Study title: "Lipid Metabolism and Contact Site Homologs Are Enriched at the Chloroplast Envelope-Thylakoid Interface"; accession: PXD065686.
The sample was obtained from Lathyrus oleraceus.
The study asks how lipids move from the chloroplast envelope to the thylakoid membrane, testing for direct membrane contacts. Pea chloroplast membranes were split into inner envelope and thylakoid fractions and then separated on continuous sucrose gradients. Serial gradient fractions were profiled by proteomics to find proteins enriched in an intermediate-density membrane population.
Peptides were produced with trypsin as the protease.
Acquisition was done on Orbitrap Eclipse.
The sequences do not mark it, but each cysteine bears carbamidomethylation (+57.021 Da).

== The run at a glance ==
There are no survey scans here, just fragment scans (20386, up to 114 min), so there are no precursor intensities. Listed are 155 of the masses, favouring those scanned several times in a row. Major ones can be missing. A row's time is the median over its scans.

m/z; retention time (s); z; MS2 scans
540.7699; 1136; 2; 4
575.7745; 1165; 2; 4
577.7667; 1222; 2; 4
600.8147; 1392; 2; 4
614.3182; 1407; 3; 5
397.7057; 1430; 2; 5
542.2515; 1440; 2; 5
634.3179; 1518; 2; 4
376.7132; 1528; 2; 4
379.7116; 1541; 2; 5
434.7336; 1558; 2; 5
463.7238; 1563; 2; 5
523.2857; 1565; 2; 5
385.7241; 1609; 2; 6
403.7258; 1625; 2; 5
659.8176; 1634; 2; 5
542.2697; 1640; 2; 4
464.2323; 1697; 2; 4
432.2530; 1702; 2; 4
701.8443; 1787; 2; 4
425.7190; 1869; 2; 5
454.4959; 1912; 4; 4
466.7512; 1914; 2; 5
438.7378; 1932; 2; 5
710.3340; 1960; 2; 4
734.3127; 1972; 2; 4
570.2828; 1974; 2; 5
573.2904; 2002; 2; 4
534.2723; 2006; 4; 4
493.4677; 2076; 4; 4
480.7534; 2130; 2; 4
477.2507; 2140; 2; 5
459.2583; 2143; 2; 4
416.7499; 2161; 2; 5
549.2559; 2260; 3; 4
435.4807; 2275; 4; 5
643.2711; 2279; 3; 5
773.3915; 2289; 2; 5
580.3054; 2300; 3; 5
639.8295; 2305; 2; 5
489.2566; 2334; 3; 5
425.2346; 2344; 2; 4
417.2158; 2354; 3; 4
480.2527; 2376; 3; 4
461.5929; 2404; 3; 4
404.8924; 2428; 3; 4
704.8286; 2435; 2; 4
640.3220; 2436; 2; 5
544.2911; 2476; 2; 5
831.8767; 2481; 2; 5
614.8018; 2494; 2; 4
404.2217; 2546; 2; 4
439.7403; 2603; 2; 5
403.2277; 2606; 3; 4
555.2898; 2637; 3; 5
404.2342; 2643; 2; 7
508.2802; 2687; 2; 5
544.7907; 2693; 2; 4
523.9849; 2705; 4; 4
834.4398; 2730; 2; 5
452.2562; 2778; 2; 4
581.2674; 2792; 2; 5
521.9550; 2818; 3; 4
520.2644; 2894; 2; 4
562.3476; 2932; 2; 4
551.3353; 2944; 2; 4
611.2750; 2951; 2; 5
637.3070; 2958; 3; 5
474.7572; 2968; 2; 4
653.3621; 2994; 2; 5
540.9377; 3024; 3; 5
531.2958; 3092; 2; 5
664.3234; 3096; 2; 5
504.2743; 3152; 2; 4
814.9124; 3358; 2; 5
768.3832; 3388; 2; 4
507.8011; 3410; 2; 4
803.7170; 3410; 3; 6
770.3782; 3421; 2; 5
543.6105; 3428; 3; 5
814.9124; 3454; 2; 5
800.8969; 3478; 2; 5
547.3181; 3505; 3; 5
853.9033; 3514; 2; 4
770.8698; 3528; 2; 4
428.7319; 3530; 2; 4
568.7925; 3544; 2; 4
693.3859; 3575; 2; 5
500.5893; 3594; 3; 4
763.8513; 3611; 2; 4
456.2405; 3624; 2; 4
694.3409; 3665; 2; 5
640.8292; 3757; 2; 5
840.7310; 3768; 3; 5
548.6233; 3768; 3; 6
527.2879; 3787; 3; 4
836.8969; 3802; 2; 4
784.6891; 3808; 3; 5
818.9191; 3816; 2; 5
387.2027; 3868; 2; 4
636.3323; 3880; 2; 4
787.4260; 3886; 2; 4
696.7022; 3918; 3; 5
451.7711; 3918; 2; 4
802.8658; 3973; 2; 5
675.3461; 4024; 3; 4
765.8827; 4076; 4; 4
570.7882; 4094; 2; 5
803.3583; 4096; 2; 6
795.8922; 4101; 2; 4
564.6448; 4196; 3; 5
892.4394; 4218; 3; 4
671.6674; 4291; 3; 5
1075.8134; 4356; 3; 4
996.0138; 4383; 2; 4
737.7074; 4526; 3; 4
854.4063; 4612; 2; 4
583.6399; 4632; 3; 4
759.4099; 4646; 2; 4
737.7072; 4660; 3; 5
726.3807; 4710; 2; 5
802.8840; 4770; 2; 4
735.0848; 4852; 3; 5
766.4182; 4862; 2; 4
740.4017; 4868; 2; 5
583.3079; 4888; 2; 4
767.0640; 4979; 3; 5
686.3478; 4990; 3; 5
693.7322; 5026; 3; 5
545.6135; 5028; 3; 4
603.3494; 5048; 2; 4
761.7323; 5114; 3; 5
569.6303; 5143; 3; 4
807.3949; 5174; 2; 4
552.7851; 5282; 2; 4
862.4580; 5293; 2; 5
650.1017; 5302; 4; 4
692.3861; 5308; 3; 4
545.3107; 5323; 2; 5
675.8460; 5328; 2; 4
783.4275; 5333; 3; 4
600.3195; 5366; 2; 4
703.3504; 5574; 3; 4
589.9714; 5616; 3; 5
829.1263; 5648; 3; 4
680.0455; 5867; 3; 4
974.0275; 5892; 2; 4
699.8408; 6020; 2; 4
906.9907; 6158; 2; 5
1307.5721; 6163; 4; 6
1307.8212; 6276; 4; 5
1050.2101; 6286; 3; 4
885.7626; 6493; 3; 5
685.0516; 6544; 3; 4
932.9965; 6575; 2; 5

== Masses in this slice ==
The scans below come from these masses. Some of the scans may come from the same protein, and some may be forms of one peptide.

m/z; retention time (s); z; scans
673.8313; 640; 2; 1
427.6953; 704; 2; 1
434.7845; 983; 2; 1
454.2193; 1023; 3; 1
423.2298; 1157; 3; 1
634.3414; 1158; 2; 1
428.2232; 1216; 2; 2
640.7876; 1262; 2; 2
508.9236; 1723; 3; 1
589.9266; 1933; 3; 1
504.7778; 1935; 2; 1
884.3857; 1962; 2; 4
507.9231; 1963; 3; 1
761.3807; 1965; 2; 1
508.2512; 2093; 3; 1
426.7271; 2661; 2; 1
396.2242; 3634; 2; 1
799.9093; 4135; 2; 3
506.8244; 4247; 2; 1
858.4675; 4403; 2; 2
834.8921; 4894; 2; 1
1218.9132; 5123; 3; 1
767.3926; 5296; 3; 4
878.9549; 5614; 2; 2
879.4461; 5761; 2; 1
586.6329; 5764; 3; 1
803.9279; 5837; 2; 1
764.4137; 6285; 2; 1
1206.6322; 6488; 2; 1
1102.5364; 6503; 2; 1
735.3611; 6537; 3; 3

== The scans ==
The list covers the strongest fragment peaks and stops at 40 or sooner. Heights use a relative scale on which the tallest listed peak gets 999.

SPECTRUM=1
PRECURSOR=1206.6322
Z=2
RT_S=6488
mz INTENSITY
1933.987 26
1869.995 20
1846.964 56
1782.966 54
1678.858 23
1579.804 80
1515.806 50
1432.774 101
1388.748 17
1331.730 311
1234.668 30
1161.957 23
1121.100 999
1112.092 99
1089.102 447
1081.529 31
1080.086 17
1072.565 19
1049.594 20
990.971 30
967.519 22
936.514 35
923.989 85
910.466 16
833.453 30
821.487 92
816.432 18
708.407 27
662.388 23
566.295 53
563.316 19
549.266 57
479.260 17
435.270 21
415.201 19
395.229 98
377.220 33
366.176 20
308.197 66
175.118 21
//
Proposed peptide: GNPPISPAVM[+15.9949]TPGGAIDLSSVLFR 0.99
Protein: ATP-dependent Clp protease proteolytic subunit (KIW84_074315, A0A9D4VTQ9)
Assigned peaks: 1121.100 = y22++, 1089.102 = y22-CH4SO++, 1331.730 = y13, 1432.774 = y14, 1112.092 = y22-H2O++, 395.229 = internal PPIS, 821.487 = y7, 923.989 = y18++, 1579.804 = y15, 308.197 = internal PPI, 549.266 = b6-NH3, 1846.964 = y18, 1782.966 = y18-CH4SO, 566.295 = b6, 1515.806 = y15-CH4SO, 936.514 = y8, 1081.529 = b11, 1234.668 = y12, 833.453 = b9, 708.407 = y6, 1933.987 = y19, 1678.858 = y16, 175.118 = y1, 435.270 = y3, 1049.594 = y9, 1869.995 = y19-CH4SO, 366.176 = b4, 1072.565 = y21++, 415.201 = internal PAVM[+15.9949], 563.316 = internal PPISPA, 816.432 = b9-NH3, 479.260 = b5

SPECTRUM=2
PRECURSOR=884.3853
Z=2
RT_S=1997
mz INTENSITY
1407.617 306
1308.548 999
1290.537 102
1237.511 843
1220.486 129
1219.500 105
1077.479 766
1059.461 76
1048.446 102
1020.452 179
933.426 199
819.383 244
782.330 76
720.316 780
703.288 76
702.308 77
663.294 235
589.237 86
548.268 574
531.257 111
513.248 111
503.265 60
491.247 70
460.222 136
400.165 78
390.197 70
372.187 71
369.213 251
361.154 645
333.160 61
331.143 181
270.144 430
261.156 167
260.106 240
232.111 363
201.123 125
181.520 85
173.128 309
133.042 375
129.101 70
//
Proposed peptide: SLCVACGSNVGDGTENK 0.99
Protein: Dityrosine synthesis enzyme (KIW84_075719, A0A9D4VUE5)
Assigned peaks: 1308.548 = y13, 1237.511 = y12, 720.316 = y7, 1077.479 = y11, 361.154 = b3, 548.268 = y5, 133.042 = imm. C(cam), 232.111 = internal CV-CO, 173.128 = a2, 1407.617 = y14, 819.383 = y8, 260.106 = internal CV, 663.294 = y6, 933.426 = y9, 331.143 = internal CVA, 1020.452 = y10, 261.156 = y2, 460.222 = b4, 201.123 = b2, 513.248 = b5-H2O, 531.257 = b5, 1219.500 = y12-H2O, 1290.537 = y13-H2O, 1048.446 = b10, 702.308 = y7-H2O, 1059.461 = y11-H2O, 703.288 = y7-NH3, 372.187 = y3-H2O, 491.247 = y4, 390.197 = y3, 129.101 = y1-H2O, 333.160 = a3, 503.265 = a5

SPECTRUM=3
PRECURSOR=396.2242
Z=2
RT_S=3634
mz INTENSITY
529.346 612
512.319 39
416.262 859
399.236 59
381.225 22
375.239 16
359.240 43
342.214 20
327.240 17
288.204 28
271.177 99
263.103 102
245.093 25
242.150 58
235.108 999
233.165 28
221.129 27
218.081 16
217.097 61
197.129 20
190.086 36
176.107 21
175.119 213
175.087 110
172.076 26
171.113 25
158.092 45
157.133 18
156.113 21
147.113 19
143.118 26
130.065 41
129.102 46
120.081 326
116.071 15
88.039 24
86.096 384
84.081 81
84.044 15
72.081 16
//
Proposed peptide: DFIGALR 0.99
Protein: indole-3-glycerol-phosphate synthase (KIW84_014981, A0A9D5BPV9)
Assigned peaks: 235.108 = a2, 416.262 = y4, 529.346 = y5, 86.096 = imm. L/I, 120.081 = imm. F, 175.119 = y1, 263.103 = b2, 271.177 = y2-NH3, 399.236 = y4-NH3, 242.150 = internal IGA, 158.092 = y1-NH3, 359.240 = y3, 512.319 = y5-NH3, 288.204 = y2, 143.118 = internal IG-CO, 245.093 = b2-H2O, 171.113 = internal IG, 88.039 = a1, 342.214 = y3-NH3

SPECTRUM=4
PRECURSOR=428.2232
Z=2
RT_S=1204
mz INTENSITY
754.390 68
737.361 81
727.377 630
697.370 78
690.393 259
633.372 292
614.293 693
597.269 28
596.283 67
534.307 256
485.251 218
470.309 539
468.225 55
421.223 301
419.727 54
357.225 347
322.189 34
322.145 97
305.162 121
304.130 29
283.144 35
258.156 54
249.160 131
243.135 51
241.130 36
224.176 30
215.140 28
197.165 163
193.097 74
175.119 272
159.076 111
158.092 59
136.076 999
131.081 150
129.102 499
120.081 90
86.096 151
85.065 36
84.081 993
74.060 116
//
Proposed peptide: TGYIVM[+15.9949]R 0.99
Protein: Variant 2 (KIW84_020221, A0A9D4Y6L2)
Assigned peaks: 136.076 = imm. Y, 470.309 = y4-CH4SO, 357.225 = y3-CH4SO, 421.223 = y3, 633.372 = y5-CH4SO, 175.119 = y1, 690.393 = y6-CH4SO, 534.307 = y4, 86.096 = imm. L/I, 131.081 = a2, 74.060 = a1, 159.076 = b2, 737.361 = y6-NH3, 697.370 = y5, 754.390 = y6, 158.092 = y1-NH3, 258.156 = y2-CH4SO, 304.130 = b3-H2O

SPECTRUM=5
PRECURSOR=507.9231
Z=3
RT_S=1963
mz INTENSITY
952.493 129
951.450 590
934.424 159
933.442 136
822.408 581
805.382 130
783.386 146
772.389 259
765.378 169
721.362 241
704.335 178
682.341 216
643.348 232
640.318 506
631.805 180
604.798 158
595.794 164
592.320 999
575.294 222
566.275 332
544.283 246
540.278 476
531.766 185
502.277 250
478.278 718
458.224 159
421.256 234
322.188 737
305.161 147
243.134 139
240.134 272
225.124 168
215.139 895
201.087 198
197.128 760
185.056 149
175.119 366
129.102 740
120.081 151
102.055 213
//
Proposed peptide: ELAEKETENGVFR 0.99
Protein: Variant 2 (KIW84_020221, A0A9D4Y6L2)
Assigned peaks: 592.320 = y5, 215.139 = a2, 322.188 = y2, 478.278 = y4, 951.450 = y8, 822.408 = y7, 640.318 = y11++, 540.278 = y9++, 175.119 = y1, 721.362 = y6, 421.256 = y3, 575.294 = y5-NH3, 682.341 = b6-H2O, 102.055 = a1, 201.087 = internal AE, 531.766 = y9-NH3++, 631.805 = y11-NH3++, 704.335 = y6-NH3, 225.124 = b2-H2O, 595.794 = y10-H2O++, 458.224 = internal AEKE, 934.424 = y8-NH3, 604.798 = y10++, 120.081 = imm. F, 305.161 = y2-NH3, 783.386 = b7-H2O, 243.134 = b2, 933.442 = y8-H2O, 805.382 = y7-NH3

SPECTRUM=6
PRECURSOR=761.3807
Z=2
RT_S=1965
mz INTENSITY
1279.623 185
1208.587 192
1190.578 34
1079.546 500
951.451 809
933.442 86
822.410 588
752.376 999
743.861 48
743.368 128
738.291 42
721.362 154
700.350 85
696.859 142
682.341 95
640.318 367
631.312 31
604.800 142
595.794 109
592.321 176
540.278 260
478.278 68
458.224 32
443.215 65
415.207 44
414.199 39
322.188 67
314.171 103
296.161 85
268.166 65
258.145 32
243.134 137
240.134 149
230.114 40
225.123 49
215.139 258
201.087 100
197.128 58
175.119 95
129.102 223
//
The same neutral mass as scan 5, in a different charge state and at about the same time. Recurring here: scan 5's y4, y5, y6, y7, y8, y9++, y10++ and y11++.
Proposed peptide: ELAEKETENGVFR 0.99
Protein: Variant 2 (KIW84_020221, A0A9D4Y6L2)
Assigned peaks: 752.376 = parent-H2O++, 951.451 = y8, 822.410 = y7, 1079.546 = y9, 640.318 = y11++, 540.278 = y9++, 215.139 = a2, 1208.587 = y10, 1279.623 = y11, 592.321 = y5, 721.362 = y6, 240.134 = internal EK-H2O, 696.859 = y12++, 604.800 = y10++, 243.134 = b2, 595.794 = y10-H2O++, 314.171 = b3, 201.087 = internal AE, 175.119 = y1, 682.341 = b6-H2O, 933.442 = y8-H2O, 700.350 = b6, 296.161 = b3-H2O, 478.278 = y4, 322.188 = y2, 443.215 = b4, 225.123 = b2-H2O, 1190.578 = y10-H2O, 258.145 = internal EK, 458.224 = internal AEKE, 631.312 = y11-H2O++

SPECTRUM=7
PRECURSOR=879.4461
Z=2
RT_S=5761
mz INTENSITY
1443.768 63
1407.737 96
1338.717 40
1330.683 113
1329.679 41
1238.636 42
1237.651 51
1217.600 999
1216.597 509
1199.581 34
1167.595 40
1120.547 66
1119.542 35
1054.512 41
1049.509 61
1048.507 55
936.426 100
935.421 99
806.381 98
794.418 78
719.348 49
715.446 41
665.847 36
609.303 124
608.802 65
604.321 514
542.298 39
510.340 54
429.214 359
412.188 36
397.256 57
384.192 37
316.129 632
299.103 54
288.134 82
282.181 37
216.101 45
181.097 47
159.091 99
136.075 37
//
Proposed peptide: WEILPAIESN[+0.9840]GPQFR 0.99
Protein: Allyl alcohol dehydrogenase-like protein (KIW84_025105, A0A9D4YIK9)
Assigned peaks: 316.129 = b2, 604.321 = y5, 1216.597 = y11, 429.214 = b3, 936.426 = y8 isotope, 159.091 = imm. W, 935.421 = y8, 806.381 = y7, 288.134 = a2, 608.802 = y11++, 1049.509 = y9 isotope, 1048.507 = y9, 719.348 = y6, 1329.679 = y12, 542.298 = b4, 282.181 = internal LPA, 1119.542 = y10

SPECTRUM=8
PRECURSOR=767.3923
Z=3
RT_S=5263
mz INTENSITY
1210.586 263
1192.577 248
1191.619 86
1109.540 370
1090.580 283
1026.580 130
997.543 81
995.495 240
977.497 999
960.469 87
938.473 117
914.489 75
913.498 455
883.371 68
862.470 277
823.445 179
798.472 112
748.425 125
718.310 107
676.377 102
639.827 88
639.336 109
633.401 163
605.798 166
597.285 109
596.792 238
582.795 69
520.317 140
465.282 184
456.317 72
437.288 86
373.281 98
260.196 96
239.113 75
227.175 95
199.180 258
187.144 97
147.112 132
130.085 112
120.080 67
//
Proposed peptide: no confident match

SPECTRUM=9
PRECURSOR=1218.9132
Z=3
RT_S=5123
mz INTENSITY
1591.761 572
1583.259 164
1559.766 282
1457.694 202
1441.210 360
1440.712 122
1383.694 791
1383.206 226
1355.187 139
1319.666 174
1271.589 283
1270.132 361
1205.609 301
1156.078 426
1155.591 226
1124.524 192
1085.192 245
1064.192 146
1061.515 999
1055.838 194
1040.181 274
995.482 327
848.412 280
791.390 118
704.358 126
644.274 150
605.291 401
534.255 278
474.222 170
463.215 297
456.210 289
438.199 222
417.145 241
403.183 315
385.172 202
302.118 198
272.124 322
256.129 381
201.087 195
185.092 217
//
Proposed peptide: TTAEAPGM[+15.9949]NGAVEVPRPTN[+0.9840]TSVSVFEFGSVAASNDK 0.90
Protein: Allyl alcohol dehydrogenase-like protein (KIW84_025105, A0A9D4YIK9)
Assigned peaks: 1383.694 = y27++, 1156.078 = y22++, 605.291 = y6, 256.129 = b3-H2O, 1270.132 = y24++, 1441.210 = y28++ isotope, 995.482 = y10, 272.124 = internal AEA, 403.183 = b4, 1205.609 = y23++, 463.215 = y4, 456.210 = b5-H2O, 1271.589 = y12, 848.412 = y9, 534.255 = y5, 185.092 = b2-H2O, 385.172 = b4-H2O, 1457.694 = y14, 302.118 = internal PGM[+15.9949], 201.087 = internal AE, 1124.524 = y11, 1319.666 = y25++, 474.222 = b5, 1355.187 = y26++, 704.358 = y7, 1440.712 = y28++, 791.390 = y8

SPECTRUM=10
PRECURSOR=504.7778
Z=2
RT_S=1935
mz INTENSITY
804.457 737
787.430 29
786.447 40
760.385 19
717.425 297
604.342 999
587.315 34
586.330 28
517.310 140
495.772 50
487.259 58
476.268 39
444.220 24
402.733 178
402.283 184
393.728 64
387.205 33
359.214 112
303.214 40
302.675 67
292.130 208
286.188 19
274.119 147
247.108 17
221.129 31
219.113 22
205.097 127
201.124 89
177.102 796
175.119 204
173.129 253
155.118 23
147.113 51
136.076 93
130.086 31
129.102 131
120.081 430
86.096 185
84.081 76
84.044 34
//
Proposed peptide: GFSISDVKR 0.99
Protein: Protein DETOXIFICATION (KIW84_020029, A0A9D4Y6A6)
Assigned peaks: 604.342 = y5, 177.102 = a2, 804.457 = y7, 120.081 = imm. F, 717.425 = y6, 173.129 = internal SI-CO, 292.130 = b3, 175.119 = y1, 86.096 = imm. L/I, 402.283 = y3, 402.733 = y7++, 274.119 = b3-H2O, 517.310 = y4, 205.097 = b2, 359.214 = y6++, 201.124 = internal SI, 84.081 = imm. K-NH3, 302.675 = y5++, 393.728 = y7-H2O++, 495.772 = parent-H2O++, 786.447 = y7-H2O, 303.214 = y2, 476.268 = y8++, 587.315 = y5-NH3, 387.205 = b4-H2O, 787.430 = y7-NH3, 586.330 = y5-H2O, 286.188 = y2-NH3

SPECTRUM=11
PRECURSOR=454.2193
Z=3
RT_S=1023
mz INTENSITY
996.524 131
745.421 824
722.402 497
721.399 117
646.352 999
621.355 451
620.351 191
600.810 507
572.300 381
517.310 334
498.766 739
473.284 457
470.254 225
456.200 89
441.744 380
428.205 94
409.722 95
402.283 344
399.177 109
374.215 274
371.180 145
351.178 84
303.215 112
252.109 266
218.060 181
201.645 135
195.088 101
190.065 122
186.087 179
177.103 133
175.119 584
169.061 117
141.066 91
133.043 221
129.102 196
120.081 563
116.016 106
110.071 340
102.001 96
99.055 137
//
Proposed peptide: CGFGGHVEDVKR 0.99
Protein: ATP-dependent Clp protease proteolytic subunit (KIW84_074315, A0A9D4VTQ9)
Assigned peaks: 646.352 = y5, 745.421 = y6, 498.766 = y9++, 175.119 = y1, 120.081 = imm. F, 600.810 = y11++, 572.300 = y10++, 441.744 = y7++, 402.283 = y3, 110.071 = imm. H, 517.310 = y4, 252.109 = internal GGH, 470.254 = y8++, 133.043 = a1, 218.060 = b2, 201.645 = y3++, 996.524 = y9, 190.065 = a2, 303.215 = y2, 399.177 = internal FGGH, 195.088 = internal GH, 351.178 = internal GGHV
Further peaks fit a co-eluting peptide: ANTFVAQR (2+, m/z 453.74): 186.087 = b2, 374.215 = y3, 473.284 = y4, 620.351 = y5, 721.399 = y6

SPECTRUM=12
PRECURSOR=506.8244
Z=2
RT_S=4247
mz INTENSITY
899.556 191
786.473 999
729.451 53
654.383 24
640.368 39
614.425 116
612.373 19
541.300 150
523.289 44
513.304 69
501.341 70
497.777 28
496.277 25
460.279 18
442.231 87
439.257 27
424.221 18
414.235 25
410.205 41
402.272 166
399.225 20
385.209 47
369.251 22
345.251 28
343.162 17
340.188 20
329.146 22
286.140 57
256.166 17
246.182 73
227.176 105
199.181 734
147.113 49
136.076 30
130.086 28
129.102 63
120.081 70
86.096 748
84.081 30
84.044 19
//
Proposed peptide: IIGDLVGVVK 0.99
Protein: Adenylosuccinate synthetase, chloroplastic (PURA, A0A9D5AYP6)
Assigned peaks: 786.473 = y8, 86.096 = imm. L/I, 199.181 = a2, 899.556 = y9, 402.272 = y4, 614.425 = y6, 227.176 = b2, 246.182 = y2, 501.341 = y5, 129.102 = y1-H2O, 286.140 = internal IGD, 729.451 = y7, 147.113 = y1, 385.209 = internal GDLV, 84.081 = imm. K-NH3, 130.086 = y1-NH3, 345.251 = y3, 369.251 = internal LVGV, 399.225 = b4, 256.166 = internal VGV

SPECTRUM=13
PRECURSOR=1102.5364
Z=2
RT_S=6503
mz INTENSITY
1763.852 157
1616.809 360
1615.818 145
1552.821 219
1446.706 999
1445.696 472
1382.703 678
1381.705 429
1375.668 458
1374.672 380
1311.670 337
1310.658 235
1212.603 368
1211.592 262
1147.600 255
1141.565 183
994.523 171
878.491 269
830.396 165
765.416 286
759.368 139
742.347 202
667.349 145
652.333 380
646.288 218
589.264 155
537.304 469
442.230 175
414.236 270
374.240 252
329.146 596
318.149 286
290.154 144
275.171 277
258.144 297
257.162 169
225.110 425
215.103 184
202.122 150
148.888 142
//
Proposed peptide: VDNIM[+15.9949]GIAYAM[+15.9949]DLLDYVQK 0.99
Protein: Variant 2 (KIW84_020221, A0A9D4Y6L2)
Assigned peaks: 1382.703 = y12-CH4SO isotope, 329.146 = b3, 1445.696 = y12, 537.304 = y4, 1375.668 = y11 isotope, 1381.705 = y12-CH4SO, 1374.672 = y11, 652.333 = y5, 1212.603 = y10 isotope, 1311.670 = y11-CH4SO isotope, 258.144 = y2-NH3, 318.149 = internal IM[+15.9949]G, 765.416 = y6, 275.171 = y2, 414.236 = a4, 878.491 = y7, 1211.592 = y10, 1147.600 = y10-CH4SO, 374.240 = y3, 1310.658 = y11-CH4SO, 646.288 = b6, 742.347 = b7-NH3, 215.103 = b2, 442.230 = b4, 257.162 = y2-H2O, 830.396 = b8, 589.264 = b5, 1615.818 = y14, 759.368 = b7

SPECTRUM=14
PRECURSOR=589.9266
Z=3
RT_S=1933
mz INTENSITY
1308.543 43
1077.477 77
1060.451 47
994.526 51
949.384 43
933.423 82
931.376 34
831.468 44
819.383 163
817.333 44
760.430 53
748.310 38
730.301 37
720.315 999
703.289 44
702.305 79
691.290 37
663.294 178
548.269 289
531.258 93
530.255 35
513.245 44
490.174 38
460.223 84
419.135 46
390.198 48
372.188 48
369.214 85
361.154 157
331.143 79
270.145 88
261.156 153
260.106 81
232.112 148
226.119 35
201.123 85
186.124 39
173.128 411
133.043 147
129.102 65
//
The same neutral mass as scan 2, in a different charge state. Shared peaks include scan 2's y3, y5, y6, y7, y8, y9, y11 and y13.
Proposed peptide: SLCVACGSNVGDGTENK 0.99
Protein: Dityrosine synthesis enzyme (KIW84_075719, A0A9D4VUE5)
Assigned peaks: 720.315 = y7, 173.128 = a2, 548.269 = y5, 663.294 = y6, 819.383 = y8, 361.154 = b3, 261.156 = y2, 232.112 = internal CV-CO, 133.043 = imm. C(cam), 531.258 = b5, 201.123 = b2, 460.223 = b4, 933.423 = y9, 260.106 = internal CV, 702.305 = y7-H2O, 331.143 = internal CVA, 1077.477 = y11, 129.102 = y1-H2O, 372.188 = y3-H2O, 390.198 = y3, 1060.451 = y11-NH3, 419.135 = internal CGSN, 817.333 = b8-H2O, 703.289 = y7-NH3, 513.245 = b5-H2O, 1308.543 = y13, 949.384 = b9, 748.310 = b7, 691.290 = b6, 730.301 = b7-H2O, 530.255 = y5-H2O, 931.376 = b9-H2O

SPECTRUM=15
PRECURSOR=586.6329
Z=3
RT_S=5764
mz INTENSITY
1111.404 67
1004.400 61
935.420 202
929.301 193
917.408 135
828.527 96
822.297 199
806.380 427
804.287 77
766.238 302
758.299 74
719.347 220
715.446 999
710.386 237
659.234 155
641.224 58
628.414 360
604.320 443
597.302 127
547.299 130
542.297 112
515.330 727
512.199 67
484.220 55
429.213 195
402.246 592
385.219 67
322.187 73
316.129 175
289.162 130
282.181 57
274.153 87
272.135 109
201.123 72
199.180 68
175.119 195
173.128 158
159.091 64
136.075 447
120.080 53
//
The same neutral mass as scan 7, in a different charge state and at about the same time. Shared peaks include scan 7's b2, b3, b4, y5, y6, y7 and y8.
Proposed peptide: WEILPAIESN[+0.9840]GPQFR 0.99
Protein: Allyl alcohol dehydrogenase-like protein (KIW84_025105, A0A9D4YIK9)
Assigned peaks: 604.320 = y5, 806.380 = y7, 710.386 = b6, 719.347 = y6, 935.420 = y8, 175.119 = y1, 429.213 = b3, 316.129 = b2, 917.408 = y8-H2O, 547.299 = y4, 542.297 = b4, 274.153 = y4++, 322.187 = y2, 159.091 = imm. W, 282.181 = internal LPA, 120.080 = imm. F

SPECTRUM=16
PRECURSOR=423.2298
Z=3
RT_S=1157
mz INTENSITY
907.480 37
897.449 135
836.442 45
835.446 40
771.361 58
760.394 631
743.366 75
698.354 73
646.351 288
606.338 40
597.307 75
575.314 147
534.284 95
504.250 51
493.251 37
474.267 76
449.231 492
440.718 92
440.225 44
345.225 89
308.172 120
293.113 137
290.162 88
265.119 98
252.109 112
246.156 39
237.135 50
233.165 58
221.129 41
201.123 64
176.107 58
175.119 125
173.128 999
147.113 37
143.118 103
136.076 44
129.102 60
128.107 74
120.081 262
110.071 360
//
Proposed peptide: SIAVHNATEVAR 0.99
Protein: Variant 2 (KIW84_020221, A0A9D4Y6L2)
Assigned peaks: 173.128 = a2, 760.394 = y7, 449.231 = y8++, 110.071 = imm. H, 646.351 = y6, 575.314 = y5, 897.449 = y8, 175.119 = y1, 308.172 = internal AVH, 252.109 = internal HN, 534.284 = y10++, 440.718 = y8-NH3++, 345.225 = y3, 474.267 = y4, 743.366 = y7-NH3, 201.123 = b2, 237.135 = internal VH, 440.225 = y8-H2O++, 246.156 = y2

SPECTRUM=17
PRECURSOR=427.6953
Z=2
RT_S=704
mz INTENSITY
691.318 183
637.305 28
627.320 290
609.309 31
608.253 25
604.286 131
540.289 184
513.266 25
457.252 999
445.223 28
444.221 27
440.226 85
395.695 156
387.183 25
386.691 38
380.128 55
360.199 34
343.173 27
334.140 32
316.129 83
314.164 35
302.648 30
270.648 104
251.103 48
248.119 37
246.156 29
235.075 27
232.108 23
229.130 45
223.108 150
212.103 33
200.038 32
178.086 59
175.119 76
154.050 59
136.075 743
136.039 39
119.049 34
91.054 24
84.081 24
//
Proposed peptide: YSM[+15.9949]PNAR 0.99
Protein: ATP-dependent Clp protease proteolytic subunit (KIW84_074315, A0A9D4VTQ9)
Assigned peaks: 457.252 = y4, 136.075 = imm. Y, 627.320 = y6-CH4SO, 540.289 = y5-CH4SO, 691.318 = y6, 395.695 = parent-CH4SO++, 223.108 = a2, 604.286 = y5, 270.648 = y5-CH4SO++, 440.226 = y4-NH3, 175.119 = y1, 380.128 = b3-H2O, 251.103 = b2, 229.130 = y4++, 360.199 = y3, 212.103 = internal PN, 334.140 = b3-CH4SO, 302.648 = y5++, 246.156 = y2, 235.075 = internal SM[+15.9949], 343.173 = y3-NH3

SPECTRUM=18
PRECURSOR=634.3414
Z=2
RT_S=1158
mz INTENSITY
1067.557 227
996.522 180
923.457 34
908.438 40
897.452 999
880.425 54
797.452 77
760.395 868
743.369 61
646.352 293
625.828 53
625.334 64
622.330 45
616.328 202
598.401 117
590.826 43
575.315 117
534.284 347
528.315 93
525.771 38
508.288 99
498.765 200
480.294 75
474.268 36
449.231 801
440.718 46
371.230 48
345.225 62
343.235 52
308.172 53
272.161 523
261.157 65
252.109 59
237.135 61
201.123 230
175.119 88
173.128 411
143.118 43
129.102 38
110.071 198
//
Same neutral mass as scan 16, in a different charge state and at about the same time. Shared peaks include that scan's y3, y4, y5, y6, y7, y8, y8++ and y10++.
Proposed peptide: SIAVHNATEVAR 0.99
Protein: Variant 2 (KIW84_020221, A0A9D4Y6L2)
Assigned peaks: 897.452 = y8, 760.395 = y7, 449.231 = y8++, 272.161 = b3, 173.128 = a2, 534.284 = y10++, 646.352 = y6, 201.123 = b2, 1067.557 = y10, 498.765 = y9++, 110.071 = imm. H, 996.522 = y9, 575.315 = y5, 508.288 = b5, 175.119 = y1, 480.294 = a5, 625.334 = parent-H2O++, 345.225 = y3, 237.135 = internal VH, 743.369 = y7-NH3, 252.109 = internal HN, 880.425 = y8-NH3, 308.172 = internal AVH, 625.828 = parent-NH3++, 343.235 = a4, 371.230 = b4, 440.718 = y8-NH3++, 622.330 = b6, 590.826 = y11++, 525.771 = y10-NH3++, 474.268 = y4, 923.457 = b9

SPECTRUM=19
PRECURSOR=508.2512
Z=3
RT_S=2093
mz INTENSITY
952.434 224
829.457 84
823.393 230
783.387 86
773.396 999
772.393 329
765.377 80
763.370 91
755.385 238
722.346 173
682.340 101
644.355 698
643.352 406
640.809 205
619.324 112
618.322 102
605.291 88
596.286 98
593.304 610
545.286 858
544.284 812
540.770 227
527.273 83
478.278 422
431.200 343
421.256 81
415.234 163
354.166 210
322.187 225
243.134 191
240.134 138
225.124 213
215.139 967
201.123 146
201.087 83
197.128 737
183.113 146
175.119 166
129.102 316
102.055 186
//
Compared with scan 5, the neutral mass is about 0.98 Da heavier. Shared peaks include scan 5's b2, y1, y2, y3 and y4. Moved by the same mass, divided by the ion's charge: that scan's y5 to 593.304, y6 to 722.346, y7 to 823.393, y8 to 952.434, y9++ to 540.770.
Proposed peptide: ELAEKETEN[+0.9840]GVFR 0.99
Protein: Variant 2 (KIW84_020221, A0A9D4Y6L2)
Assigned peaks: 215.139 = a2, 593.304 = y5, 478.278 = y4, 823.393 = y7, 540.770 = y9++, 322.187 = y2, 952.434 = y8, 225.124 = b2-H2O, 640.809 = y11++, 243.134 = b2, 102.055 = a1, 722.346 = y6, 175.119 = y1, 682.340 = b6-H2O, 596.286 = y10-H2O++, 605.291 = y10++, 783.387 = b7-H2O, 421.256 = y3

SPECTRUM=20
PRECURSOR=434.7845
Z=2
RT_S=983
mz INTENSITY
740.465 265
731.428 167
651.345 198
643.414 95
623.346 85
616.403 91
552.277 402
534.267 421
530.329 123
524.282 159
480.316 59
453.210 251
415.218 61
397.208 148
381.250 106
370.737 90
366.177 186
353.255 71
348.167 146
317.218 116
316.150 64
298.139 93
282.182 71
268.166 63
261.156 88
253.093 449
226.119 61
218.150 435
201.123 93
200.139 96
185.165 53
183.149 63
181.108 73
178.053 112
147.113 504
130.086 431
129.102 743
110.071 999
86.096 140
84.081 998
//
Proposed peptide: KPLGLVNK 0.99
Protein: indole-3-glycerol-phosphate synthase (KIW84_014981, A0A9D5BPV9)
Assigned peaks: 84.081 = imm. K-NH3, 129.102 = y1-H2O, 147.113 = y1, 130.086 = y1-NH3, 740.465 = y7, 86.096 = imm. L/I, 530.329 = y5, 643.414 = y6, 370.737 = y7++, 261.156 = y2
Further peaks fit a co-eluting peptide: HDLSVVAK (2+, m/z 434.75): 218.150 = y2, 253.093 = b2, 317.218 = y3, 366.177 = b3, 453.210 = b4, 552.277 = b5, 616.403 = y6, 651.345 = b6, 731.428 = y7

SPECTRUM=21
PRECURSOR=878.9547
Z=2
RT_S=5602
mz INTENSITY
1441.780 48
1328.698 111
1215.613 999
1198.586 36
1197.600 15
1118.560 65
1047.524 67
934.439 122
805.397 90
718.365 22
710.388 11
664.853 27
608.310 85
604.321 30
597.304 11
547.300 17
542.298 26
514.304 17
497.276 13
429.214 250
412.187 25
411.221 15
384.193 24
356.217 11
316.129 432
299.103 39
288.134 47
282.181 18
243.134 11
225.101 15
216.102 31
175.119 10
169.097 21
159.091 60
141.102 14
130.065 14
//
Relative to scan 15, the neutral mass is about 0.98 Da lighter. The peaks in common include that scan's b2, b3, b4, b6, y1, y4 and y5. Moved by the same mass: scan 15's y6 to 718.365, y7 to 805.397, y8 to 934.439.
Proposed peptide: WEILPAIESNGPQFR 0.99
Protein: Allyl alcohol dehydrogenase-like protein (KIW84_025105, A0A9D4YIK9)
Assigned peaks: 1215.613 = y11, 316.129 = b2, 429.214 = b3, 934.439 = y8, 1328.698 = y12, 805.397 = y7, 608.310 = y11++, 1047.524 = y9, 1118.560 = y10, 159.091 = imm. W, 1441.780 = y13, 288.134 = a2, 1198.586 = y11-NH3, 604.321 = y5, 664.853 = y12++, 542.298 = b4, 718.365 = y6, 169.097 = internal PA, 282.181 = internal LPA, 547.300 = y4, 514.304 = a4, 1197.600 = y11-H2O, 141.102 = internal PA-CO, 243.134 = internal EI, 356.217 = internal EIL, 710.388 = b6, 175.119 = y1

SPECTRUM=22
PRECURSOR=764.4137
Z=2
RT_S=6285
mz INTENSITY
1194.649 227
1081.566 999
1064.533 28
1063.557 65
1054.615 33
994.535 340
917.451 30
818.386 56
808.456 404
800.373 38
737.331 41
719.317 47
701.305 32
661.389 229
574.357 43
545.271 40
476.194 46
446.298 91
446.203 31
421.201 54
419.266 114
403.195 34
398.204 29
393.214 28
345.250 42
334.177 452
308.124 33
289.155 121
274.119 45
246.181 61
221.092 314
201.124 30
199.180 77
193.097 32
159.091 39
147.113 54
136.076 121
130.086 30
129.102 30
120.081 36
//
Proposed peptide: YGLISWFSQTVVK 0.99
Protein: Dityrosine synthesis enzyme (KIW84_075719, A0A9D4VUE5)
Assigned peaks: 1081.566 = y9, 334.177 = b3, 808.456 = y7, 994.535 = y8, 221.092 = b2, 661.389 = y6, 1194.649 = y10, 136.076 = imm. Y, 446.298 = y4, 1063.557 = y9-H2O, 246.181 = y2, 147.113 = y1, 274.119 = internal SW, 574.357 = y5, 345.250 = y3, 159.091 = imm. W, 120.081 = imm. F, 193.097 = a2, 130.086 = y1-NH3, 201.124 = internal IS, 129.102 = y1-H2O

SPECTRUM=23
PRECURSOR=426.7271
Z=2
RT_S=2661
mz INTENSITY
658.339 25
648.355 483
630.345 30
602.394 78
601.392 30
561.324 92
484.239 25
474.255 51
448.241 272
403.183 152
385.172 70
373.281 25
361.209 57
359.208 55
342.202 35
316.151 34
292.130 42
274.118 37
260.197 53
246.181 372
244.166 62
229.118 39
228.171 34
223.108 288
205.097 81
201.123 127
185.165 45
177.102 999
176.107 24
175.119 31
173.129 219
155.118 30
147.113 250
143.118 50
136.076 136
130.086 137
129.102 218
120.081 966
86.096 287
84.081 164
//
Compared with scan 10, the neutral mass is about 156.10 Da lighter. Shared peaks include scan 10's b2 and b3. Moved by the same mass: scan 10's y2 to 147.113 (y1 here), y3 to 246.181 (y2 here), y4 to 361.209 (y3 here), y5 to 448.241 (y4 here), y6 to 561.324 (y5 here).
Proposed peptide: GFSISDVK 0.99
Protein: Protein DETOXIFICATION (KIW84_020029, A0A9D4Y6A6)
Assigned peaks: 177.102 = a2, 120.081 = imm. F, 648.355 = y6, 246.181 = y2, 86.096 = imm. L/I, 448.241 = y4, 147.113 = y1, 173.129 = internal SI-CO, 129.102 = y1-H2O, 84.081 = imm. K-NH3, 403.183 = internal SISD, 130.086 = y1-NH3, 201.123 = internal SI, 561.324 = y5, 205.097 = b2, 361.209 = y3, 292.130 = b3, 274.118 = b3-H2O, 228.171 = y2-H2O, 316.151 = internal ISD, 630.345 = y6-H2O

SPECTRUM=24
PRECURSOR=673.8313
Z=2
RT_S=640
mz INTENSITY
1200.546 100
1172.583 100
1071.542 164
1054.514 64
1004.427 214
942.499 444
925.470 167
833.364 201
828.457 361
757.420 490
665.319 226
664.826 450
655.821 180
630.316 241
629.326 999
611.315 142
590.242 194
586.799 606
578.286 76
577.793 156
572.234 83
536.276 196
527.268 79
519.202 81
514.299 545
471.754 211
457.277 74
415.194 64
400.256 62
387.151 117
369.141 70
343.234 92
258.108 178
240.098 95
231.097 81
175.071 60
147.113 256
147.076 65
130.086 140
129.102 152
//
Proposed peptide: SSTENAKN[+0.9840]GGGPVK 0.99
Protein: Allyl alcohol dehydrogenase-like protein (KIW84_025105, A0A9D4YIK9)
Assigned peaks: 629.326 = y7, 586.799 = y12++, 514.299 = y6, 757.420 = y8, 664.826 = parent-H2O++, 942.499 = y10, 828.457 = y9, 147.113 = y1, 630.316 = y13++, 665.319 = parent-NH3++, 1004.427 = b11, 471.754 = y10++, 833.364 = b8, 536.276 = y11++, 590.242 = b6, 258.108 = b3-H2O, 925.470 = y10-NH3, 1071.542 = y11, 577.793 = y12-H2O++, 129.102 = y1-H2O, 130.086 = y1-NH3, 387.151 = b4-H2O, 1172.583 = y12, 1200.546 = b13, 343.234 = y3, 572.234 = b6-H2O, 231.097 = internal TE, 519.202 = b5, 527.268 = y11-H2O++, 578.286 = y12-NH3++, 457.277 = y5, 147.076 = a2, 1054.514 = y11-NH3, 400.256 = y4, 175.071 = b2

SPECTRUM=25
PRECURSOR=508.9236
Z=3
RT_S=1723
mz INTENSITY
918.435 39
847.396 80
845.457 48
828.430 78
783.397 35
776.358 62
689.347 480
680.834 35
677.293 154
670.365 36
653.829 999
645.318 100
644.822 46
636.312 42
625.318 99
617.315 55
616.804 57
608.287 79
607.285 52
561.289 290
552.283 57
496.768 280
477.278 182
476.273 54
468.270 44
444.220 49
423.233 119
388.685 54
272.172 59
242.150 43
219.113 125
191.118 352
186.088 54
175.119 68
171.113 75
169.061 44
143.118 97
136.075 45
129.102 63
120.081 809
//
Proposed peptide: FAGQEFGTTTGRPR 0.99
Protein: Adenylosuccinate synthetase, chloroplastic (PURA, A0A9D5AYP6)
Assigned peaks: 653.829 = y12++, 120.081 = imm. F, 689.347 = y13++, 191.118 = a2, 561.289 = y10++, 496.768 = y9++, 219.113 = b2, 423.233 = y8++, 645.318 = y12-NH3++, 625.318 = y11++, 828.430 = y8-NH3, 175.119 = y1, 272.172 = y2, 616.804 = y11-NH3++, 552.283 = y10-H2O++, 186.088 = internal GQ, 845.457 = y8, 644.822 = y12-H2O++, 468.270 = y4-NH3, 670.365 = y6-NH3, 680.834 = y13-NH3++

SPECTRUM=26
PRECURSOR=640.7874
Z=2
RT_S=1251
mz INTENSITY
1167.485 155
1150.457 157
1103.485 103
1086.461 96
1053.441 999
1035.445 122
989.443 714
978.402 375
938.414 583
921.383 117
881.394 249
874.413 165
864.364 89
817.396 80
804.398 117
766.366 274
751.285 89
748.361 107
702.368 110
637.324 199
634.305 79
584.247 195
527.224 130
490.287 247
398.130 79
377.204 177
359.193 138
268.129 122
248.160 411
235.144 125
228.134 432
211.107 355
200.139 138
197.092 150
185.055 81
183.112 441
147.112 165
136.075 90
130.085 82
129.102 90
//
Proposed peptide: LNN[+0.9840]GDEM[+15.9949]LETK 0.99
Protein: Variant 2 (KIW84_020221, A0A9D4Y6L2)
Assigned peaks: 1053.441 = y9, 989.443 = y9-CH4SO, 938.414 = y8, 228.134 = b2, 248.160 = y2, 211.107 = b2-NH3, 766.366 = y6, 881.394 = y7, 490.287 = y4, 637.324 = y5, 584.247 = y10++, 377.204 = y3, 147.112 = y1, 874.413 = y8-CH4SO, 1150.457 = y10-NH3, 1167.485 = y10, 359.193 = y3-H2O, 200.139 = a2, 527.224 = y9++, 921.383 = y8-NH3, 702.368 = y6-CH4SO, 748.361 = y6-H2O, 1103.485 = y10-CH4SO, 129.102 = y1-H2O, 864.364 = y7-NH3, 130.085 = y1-NH3, 817.396 = y7-CH4SO

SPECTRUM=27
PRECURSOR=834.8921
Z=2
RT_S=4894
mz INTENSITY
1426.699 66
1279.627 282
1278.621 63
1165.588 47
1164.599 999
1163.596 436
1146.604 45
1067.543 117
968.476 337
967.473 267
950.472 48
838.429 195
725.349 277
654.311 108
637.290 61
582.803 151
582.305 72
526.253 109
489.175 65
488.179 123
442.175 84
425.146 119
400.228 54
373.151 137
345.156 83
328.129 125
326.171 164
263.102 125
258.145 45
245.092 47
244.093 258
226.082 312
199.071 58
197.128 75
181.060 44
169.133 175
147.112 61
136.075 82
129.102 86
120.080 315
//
Proposed peptide: ENFDPVEIAQSYEK 0.99
Protein: indole-3-glycerol-phosphate synthase (KIW84_014981, A0A9D5BPV9)
Assigned peaks: 1163.596 = y10, 120.080 = imm. F, 226.082 = b2-H2O, 725.349 = y6, 967.473 = y8, 244.093 = b2, 838.429 = y7, 169.133 = internal PV-CO, 326.171 = internal PVE, 373.151 = b3-H2O, 263.102 = internal FD, 488.179 = b4-H2O, 526.253 = y4, 654.311 = y5, 129.102 = y1-H2O, 136.075 = imm. Y, 197.128 = internal PV, 582.305 = y10++, 1278.621 = y11, 147.112 = y1, 637.290 = y5-NH3, 258.145 = y2-H2O

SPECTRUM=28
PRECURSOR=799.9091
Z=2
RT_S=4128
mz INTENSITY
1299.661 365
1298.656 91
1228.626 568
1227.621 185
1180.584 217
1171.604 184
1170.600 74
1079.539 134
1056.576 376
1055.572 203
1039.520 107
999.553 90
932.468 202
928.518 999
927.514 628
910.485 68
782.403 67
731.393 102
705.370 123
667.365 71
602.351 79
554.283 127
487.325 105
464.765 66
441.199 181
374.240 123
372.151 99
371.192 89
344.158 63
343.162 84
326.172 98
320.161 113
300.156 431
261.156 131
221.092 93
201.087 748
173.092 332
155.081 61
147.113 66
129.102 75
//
Proposed peptide: YGVVTFGGAASDEVVK 0.90
Protein: SOUL heme-binding protein (KIW84_076630, A0A9D5A1G0)
Assigned peaks: 1180.584 = y12, 932.468 = y10, 1079.539 = y11, 320.161 = b3, 221.092 = b2, 129.102 = y1-H2O, 147.113 = y1

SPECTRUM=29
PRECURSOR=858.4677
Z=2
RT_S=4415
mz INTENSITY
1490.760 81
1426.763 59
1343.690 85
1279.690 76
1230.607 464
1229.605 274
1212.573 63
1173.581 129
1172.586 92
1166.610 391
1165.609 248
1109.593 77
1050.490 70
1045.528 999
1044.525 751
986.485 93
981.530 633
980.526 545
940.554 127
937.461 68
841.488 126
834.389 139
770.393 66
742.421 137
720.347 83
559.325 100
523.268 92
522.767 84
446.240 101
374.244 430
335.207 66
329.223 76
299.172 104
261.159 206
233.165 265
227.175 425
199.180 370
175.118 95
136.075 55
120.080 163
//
Proposed peptide: IIFIGQPINAQM[+15.9949]AQR 0.99
Protein: ATP-dependent Clp protease proteolytic subunit (KIW84_074315, A0A9D4VTQ9)
Assigned peaks: 1044.525 = y9, 981.530 = y9-CH4SO isotope, 980.526 = y9-CH4SO, 374.244 = b3, 227.175 = b2, 199.180 = a2, 1229.605 = y11, 1165.609 = y11-CH4SO, 120.080 = imm. F, 834.389 = y7, 1173.581 = y10 isotope, 299.172 = internal IGQ, 446.240 = internal FIGQ, 175.118 = y1, 1172.586 = y10, 523.268 = y9++ isotope, 522.767 = y9++, 720.347 = y6, 770.393 = y7-CH4SO, 1212.573 = y11-NH3

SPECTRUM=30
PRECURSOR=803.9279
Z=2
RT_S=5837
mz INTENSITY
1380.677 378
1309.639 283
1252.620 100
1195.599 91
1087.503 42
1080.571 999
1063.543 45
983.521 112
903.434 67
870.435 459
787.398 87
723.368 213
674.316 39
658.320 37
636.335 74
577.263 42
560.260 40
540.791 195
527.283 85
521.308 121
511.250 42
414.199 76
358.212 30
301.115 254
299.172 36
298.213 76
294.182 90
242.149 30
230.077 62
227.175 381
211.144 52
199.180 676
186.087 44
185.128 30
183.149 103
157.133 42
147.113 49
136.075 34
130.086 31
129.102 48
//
Proposed peptide: LLAGGDPIFSDNLFK 0.99
Protein: Protein SUPPRESSOR OF QUENCHING 1 (KIW84_030628, A0A9D4XT53)
Assigned peaks: 1080.571 = y9, 199.180 = a2, 870.435 = y7, 227.175 = b2, 1380.677 = y13, 1309.639 = y12, 301.115 = internal AGGD, 723.368 = y6, 540.791 = y9++, 521.308 = y4, 983.521 = y8, 183.149 = internal PI-CO, 1252.620 = y11, 1195.599 = y10, 294.182 = y2, 527.283 = b6, 298.213 = b3, 636.335 = y5, 230.077 = internal DN, 211.144 = internal PI, 147.113 = y1, 129.102 = y1-H2O, 1063.543 = y9-NH3, 186.087 = internal AGG, 157.133 = internal LA-CO, 674.316 = internal PIFSDN, 299.172 = internal LAGG, 130.086 = y1-NH3, 185.128 = internal LA, 242.149 = internal LAG, 358.212 = internal PIF

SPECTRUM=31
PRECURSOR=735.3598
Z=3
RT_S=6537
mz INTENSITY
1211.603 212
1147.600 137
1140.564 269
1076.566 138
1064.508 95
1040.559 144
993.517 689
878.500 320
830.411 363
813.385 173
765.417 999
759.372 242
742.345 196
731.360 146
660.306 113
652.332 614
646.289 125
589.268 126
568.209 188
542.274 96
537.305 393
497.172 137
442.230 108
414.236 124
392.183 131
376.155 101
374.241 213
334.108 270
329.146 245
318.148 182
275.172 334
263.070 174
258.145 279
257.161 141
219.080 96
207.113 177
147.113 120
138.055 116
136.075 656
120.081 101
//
The same neutral mass as scan 13, in a different charge state. Recurring here: that scan's b8, y2, y3, y4, y5, y6, y7 and y10.
Proposed peptide: VDNIM[+15.9949]GIAYAM[+15.9949]DLLDYVQK 0.99
Protein: Variant 2 (KIW84_020221, A0A9D4Y6L2)
Assigned peaks: 765.417 = y6, 136.075 = imm. Y, 652.332 = y5, 537.305 = y4, 830.411 = b8, 275.172 = y2, 878.500 = y7, 258.145 = y2-NH3, 334.108 = internal AM[+15.9949]D, 1140.564 = y9, 329.146 = b3, 759.372 = b7, 374.241 = y3, 1211.603 = y10, 742.345 = b7-NH3, 318.148 = internal IM[+15.9949]G, 263.070 = internal M[+15.9949]D, 813.385 = b8-NH3, 257.161 = y2-H2O, 1076.566 = y9-CH4SO, 497.172 = internal YAM[+15.9949]D, 1147.600 = y10-CH4SO, 392.183 = internal LDY, 589.268 = b5, 646.289 = b6, 414.236 = a4, 147.113 = y1, 442.230 = b4, 376.155 = internal M[+15.9949]DL, 219.080 = internal AM[+15.9949], 1064.508 = b10

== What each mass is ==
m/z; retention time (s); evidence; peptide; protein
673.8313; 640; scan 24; SSTENAKN[+0.9840]GGGPVK; Allyl alcohol dehydrogenase-like protein (A0A9D4YIK9)
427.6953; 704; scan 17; YSM[+15.9949]PNAR; ATP-dependent Clp protease proteolytic subunit (A0A9D4VTQ9)
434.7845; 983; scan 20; KPLGLVNK; indole-3-glycerol-phosphate synthase (A0A9D5BPV9)
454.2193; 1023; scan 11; CGFGGHVEDVKR; ATP-dependent Clp protease proteolytic subunit (A0A9D4VTQ9)
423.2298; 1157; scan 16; SIAVHNATEVAR; Variant 2 (A0A9D4Y6L2)
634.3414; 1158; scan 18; SIAVHNATEVAR; Variant 2 (A0A9D4Y6L2)
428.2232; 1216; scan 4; TGYIVM[+15.9949]R; Variant 2 (A0A9D4Y6L2)
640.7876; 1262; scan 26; LNN[+0.9840]GDEM[+15.9949]LETK; Variant 2 (A0A9D4Y6L2)
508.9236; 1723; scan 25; FAGQEFGTTTGRPR; PURA
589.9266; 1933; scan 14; SLCVACGSNVGDGTENK; Dityrosine synthesis enzyme (A0A9D4VUE5)
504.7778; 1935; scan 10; GFSISDVKR; Protein DETOXIFICATION (A0A9D4Y6A6)
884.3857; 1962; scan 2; SLCVACGSNVGDGTENK; Dityrosine synthesis enzyme (A0A9D4VUE5)
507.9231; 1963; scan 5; ELAEKETENGVFR; Variant 2 (A0A9D4Y6L2)
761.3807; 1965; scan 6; ELAEKETENGVFR; Variant 2 (A0A9D4Y6L2)
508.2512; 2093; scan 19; ELAEKETEN[+0.9840]GVFR; Variant 2 (A0A9D4Y6L2)
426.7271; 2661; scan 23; GFSISDVK; Protein DETOXIFICATION (A0A9D4Y6A6)
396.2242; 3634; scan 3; DFIGALR; indole-3-glycerol-phosphate synthase (A0A9D5BPV9)
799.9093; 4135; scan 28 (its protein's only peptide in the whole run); YGVVTFGGAASDEVVK; SOUL heme-binding protein (A0A9D5A1G0) (rests on one peptide)
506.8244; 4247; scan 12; IIGDLVGVVK; PURA
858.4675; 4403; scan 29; IIFIGQPINAQM[+15.9949]AQR; ATP-dependent Clp protease proteolytic subunit (A0A9D4VTQ9)
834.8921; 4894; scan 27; ENFDPVEIAQSYEK; indole-3-glycerol-phosphate synthase (A0A9D5BPV9)
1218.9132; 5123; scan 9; TTAEAPGM[+15.9949]NGAVEVPRPTN[+0.9840]TSVSVFEFGSVAASNDK; Allyl alcohol dehydrogenase-like protein (A0A9D4YIK9)
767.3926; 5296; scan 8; unassigned; -
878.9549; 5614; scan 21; WEILPAIESNGPQFR; Allyl alcohol dehydrogenase-like protein (A0A9D4YIK9)
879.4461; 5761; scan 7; WEILPAIESN[+0.9840]GPQFR; Allyl alcohol dehydrogenase-like protein (A0A9D4YIK9)
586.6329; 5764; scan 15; WEILPAIESN[+0.9840]GPQFR; Allyl alcohol dehydrogenase-like protein (A0A9D4YIK9)
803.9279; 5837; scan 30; LLAGGDPIFSDNLFK; Protein SUPPRESSOR OF QUENCHING 1 (A0A9D4XT53)
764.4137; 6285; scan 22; YGLISWFSQTVVK; Dityrosine synthesis enzyme (A0A9D4VUE5)
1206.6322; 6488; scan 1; GNPPISPAVM[+15.9949]TPGGAIDLSSVLFR; ATP-dependent Clp protease proteolytic subunit (A0A9D4VTQ9)
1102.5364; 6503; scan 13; VDNIM[+15.9949]GIAYAM[+15.9949]DLLDYVQK; Variant 2 (A0A9D4Y6L2)
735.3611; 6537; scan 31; VDNIM[+15.9949]GIAYAM[+15.9949]DLLDYVQK; Variant 2 (A0A9D4Y6L2)

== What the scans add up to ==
- Scans 1, 11, 17 and 29: 4 peptides of ATP-dependent Clp protease proteolytic subunit (KIW84_074315, A0A9D4VTQ9). These scans cover residues 83-106, 109-123, 193-199 and 207-218 of its 274 residues.
- Scans 2, 14 and 22: 2 peptides of Dityrosine synthesis enzyme (KIW84_075719, A0A9D4VUE5). These scans cover residues 246-262 and 432-444 of its 564 residues.
- Scans 3, 20 and 27: 3 peptides of indole-3-glycerol-phosphate synthase (KIW84_014981, A0A9D5BPV9). These scans cover residues 136-143, 153-159 and 186-199 of its 389 residues.
- Scans 4, 5, 6, 13, 16, 18, 19, 26 and 31: 5 peptides of Variant 2 (KIW84_020221, A0A9D4Y6L2). These scans cover residues 201-213, 275-286, 405-423, 504-510 and 610-620 of its 673 residues.
- Scans 7, 9, 15, 21 and 24: 3 peptides of Allyl alcohol dehydrogenase-like protein (KIW84_025105, A0A9D4YIK9). These scans cover residues 18-67 and 85-99 of its 102 residues.
- Scans 10 and 23: 2 peptides of Protein DETOXIFICATION (KIW84_020029, A0A9D4Y6A6). These scans cover residues 127-135 of its 598 residues.
- Scans 12 and 25: 2 peptides of Adenylosuccinate synthetase, chloroplastic (PURA, A0A9D5AYP6). These scans cover residues 319-328 and 353-366 of its 486 residues.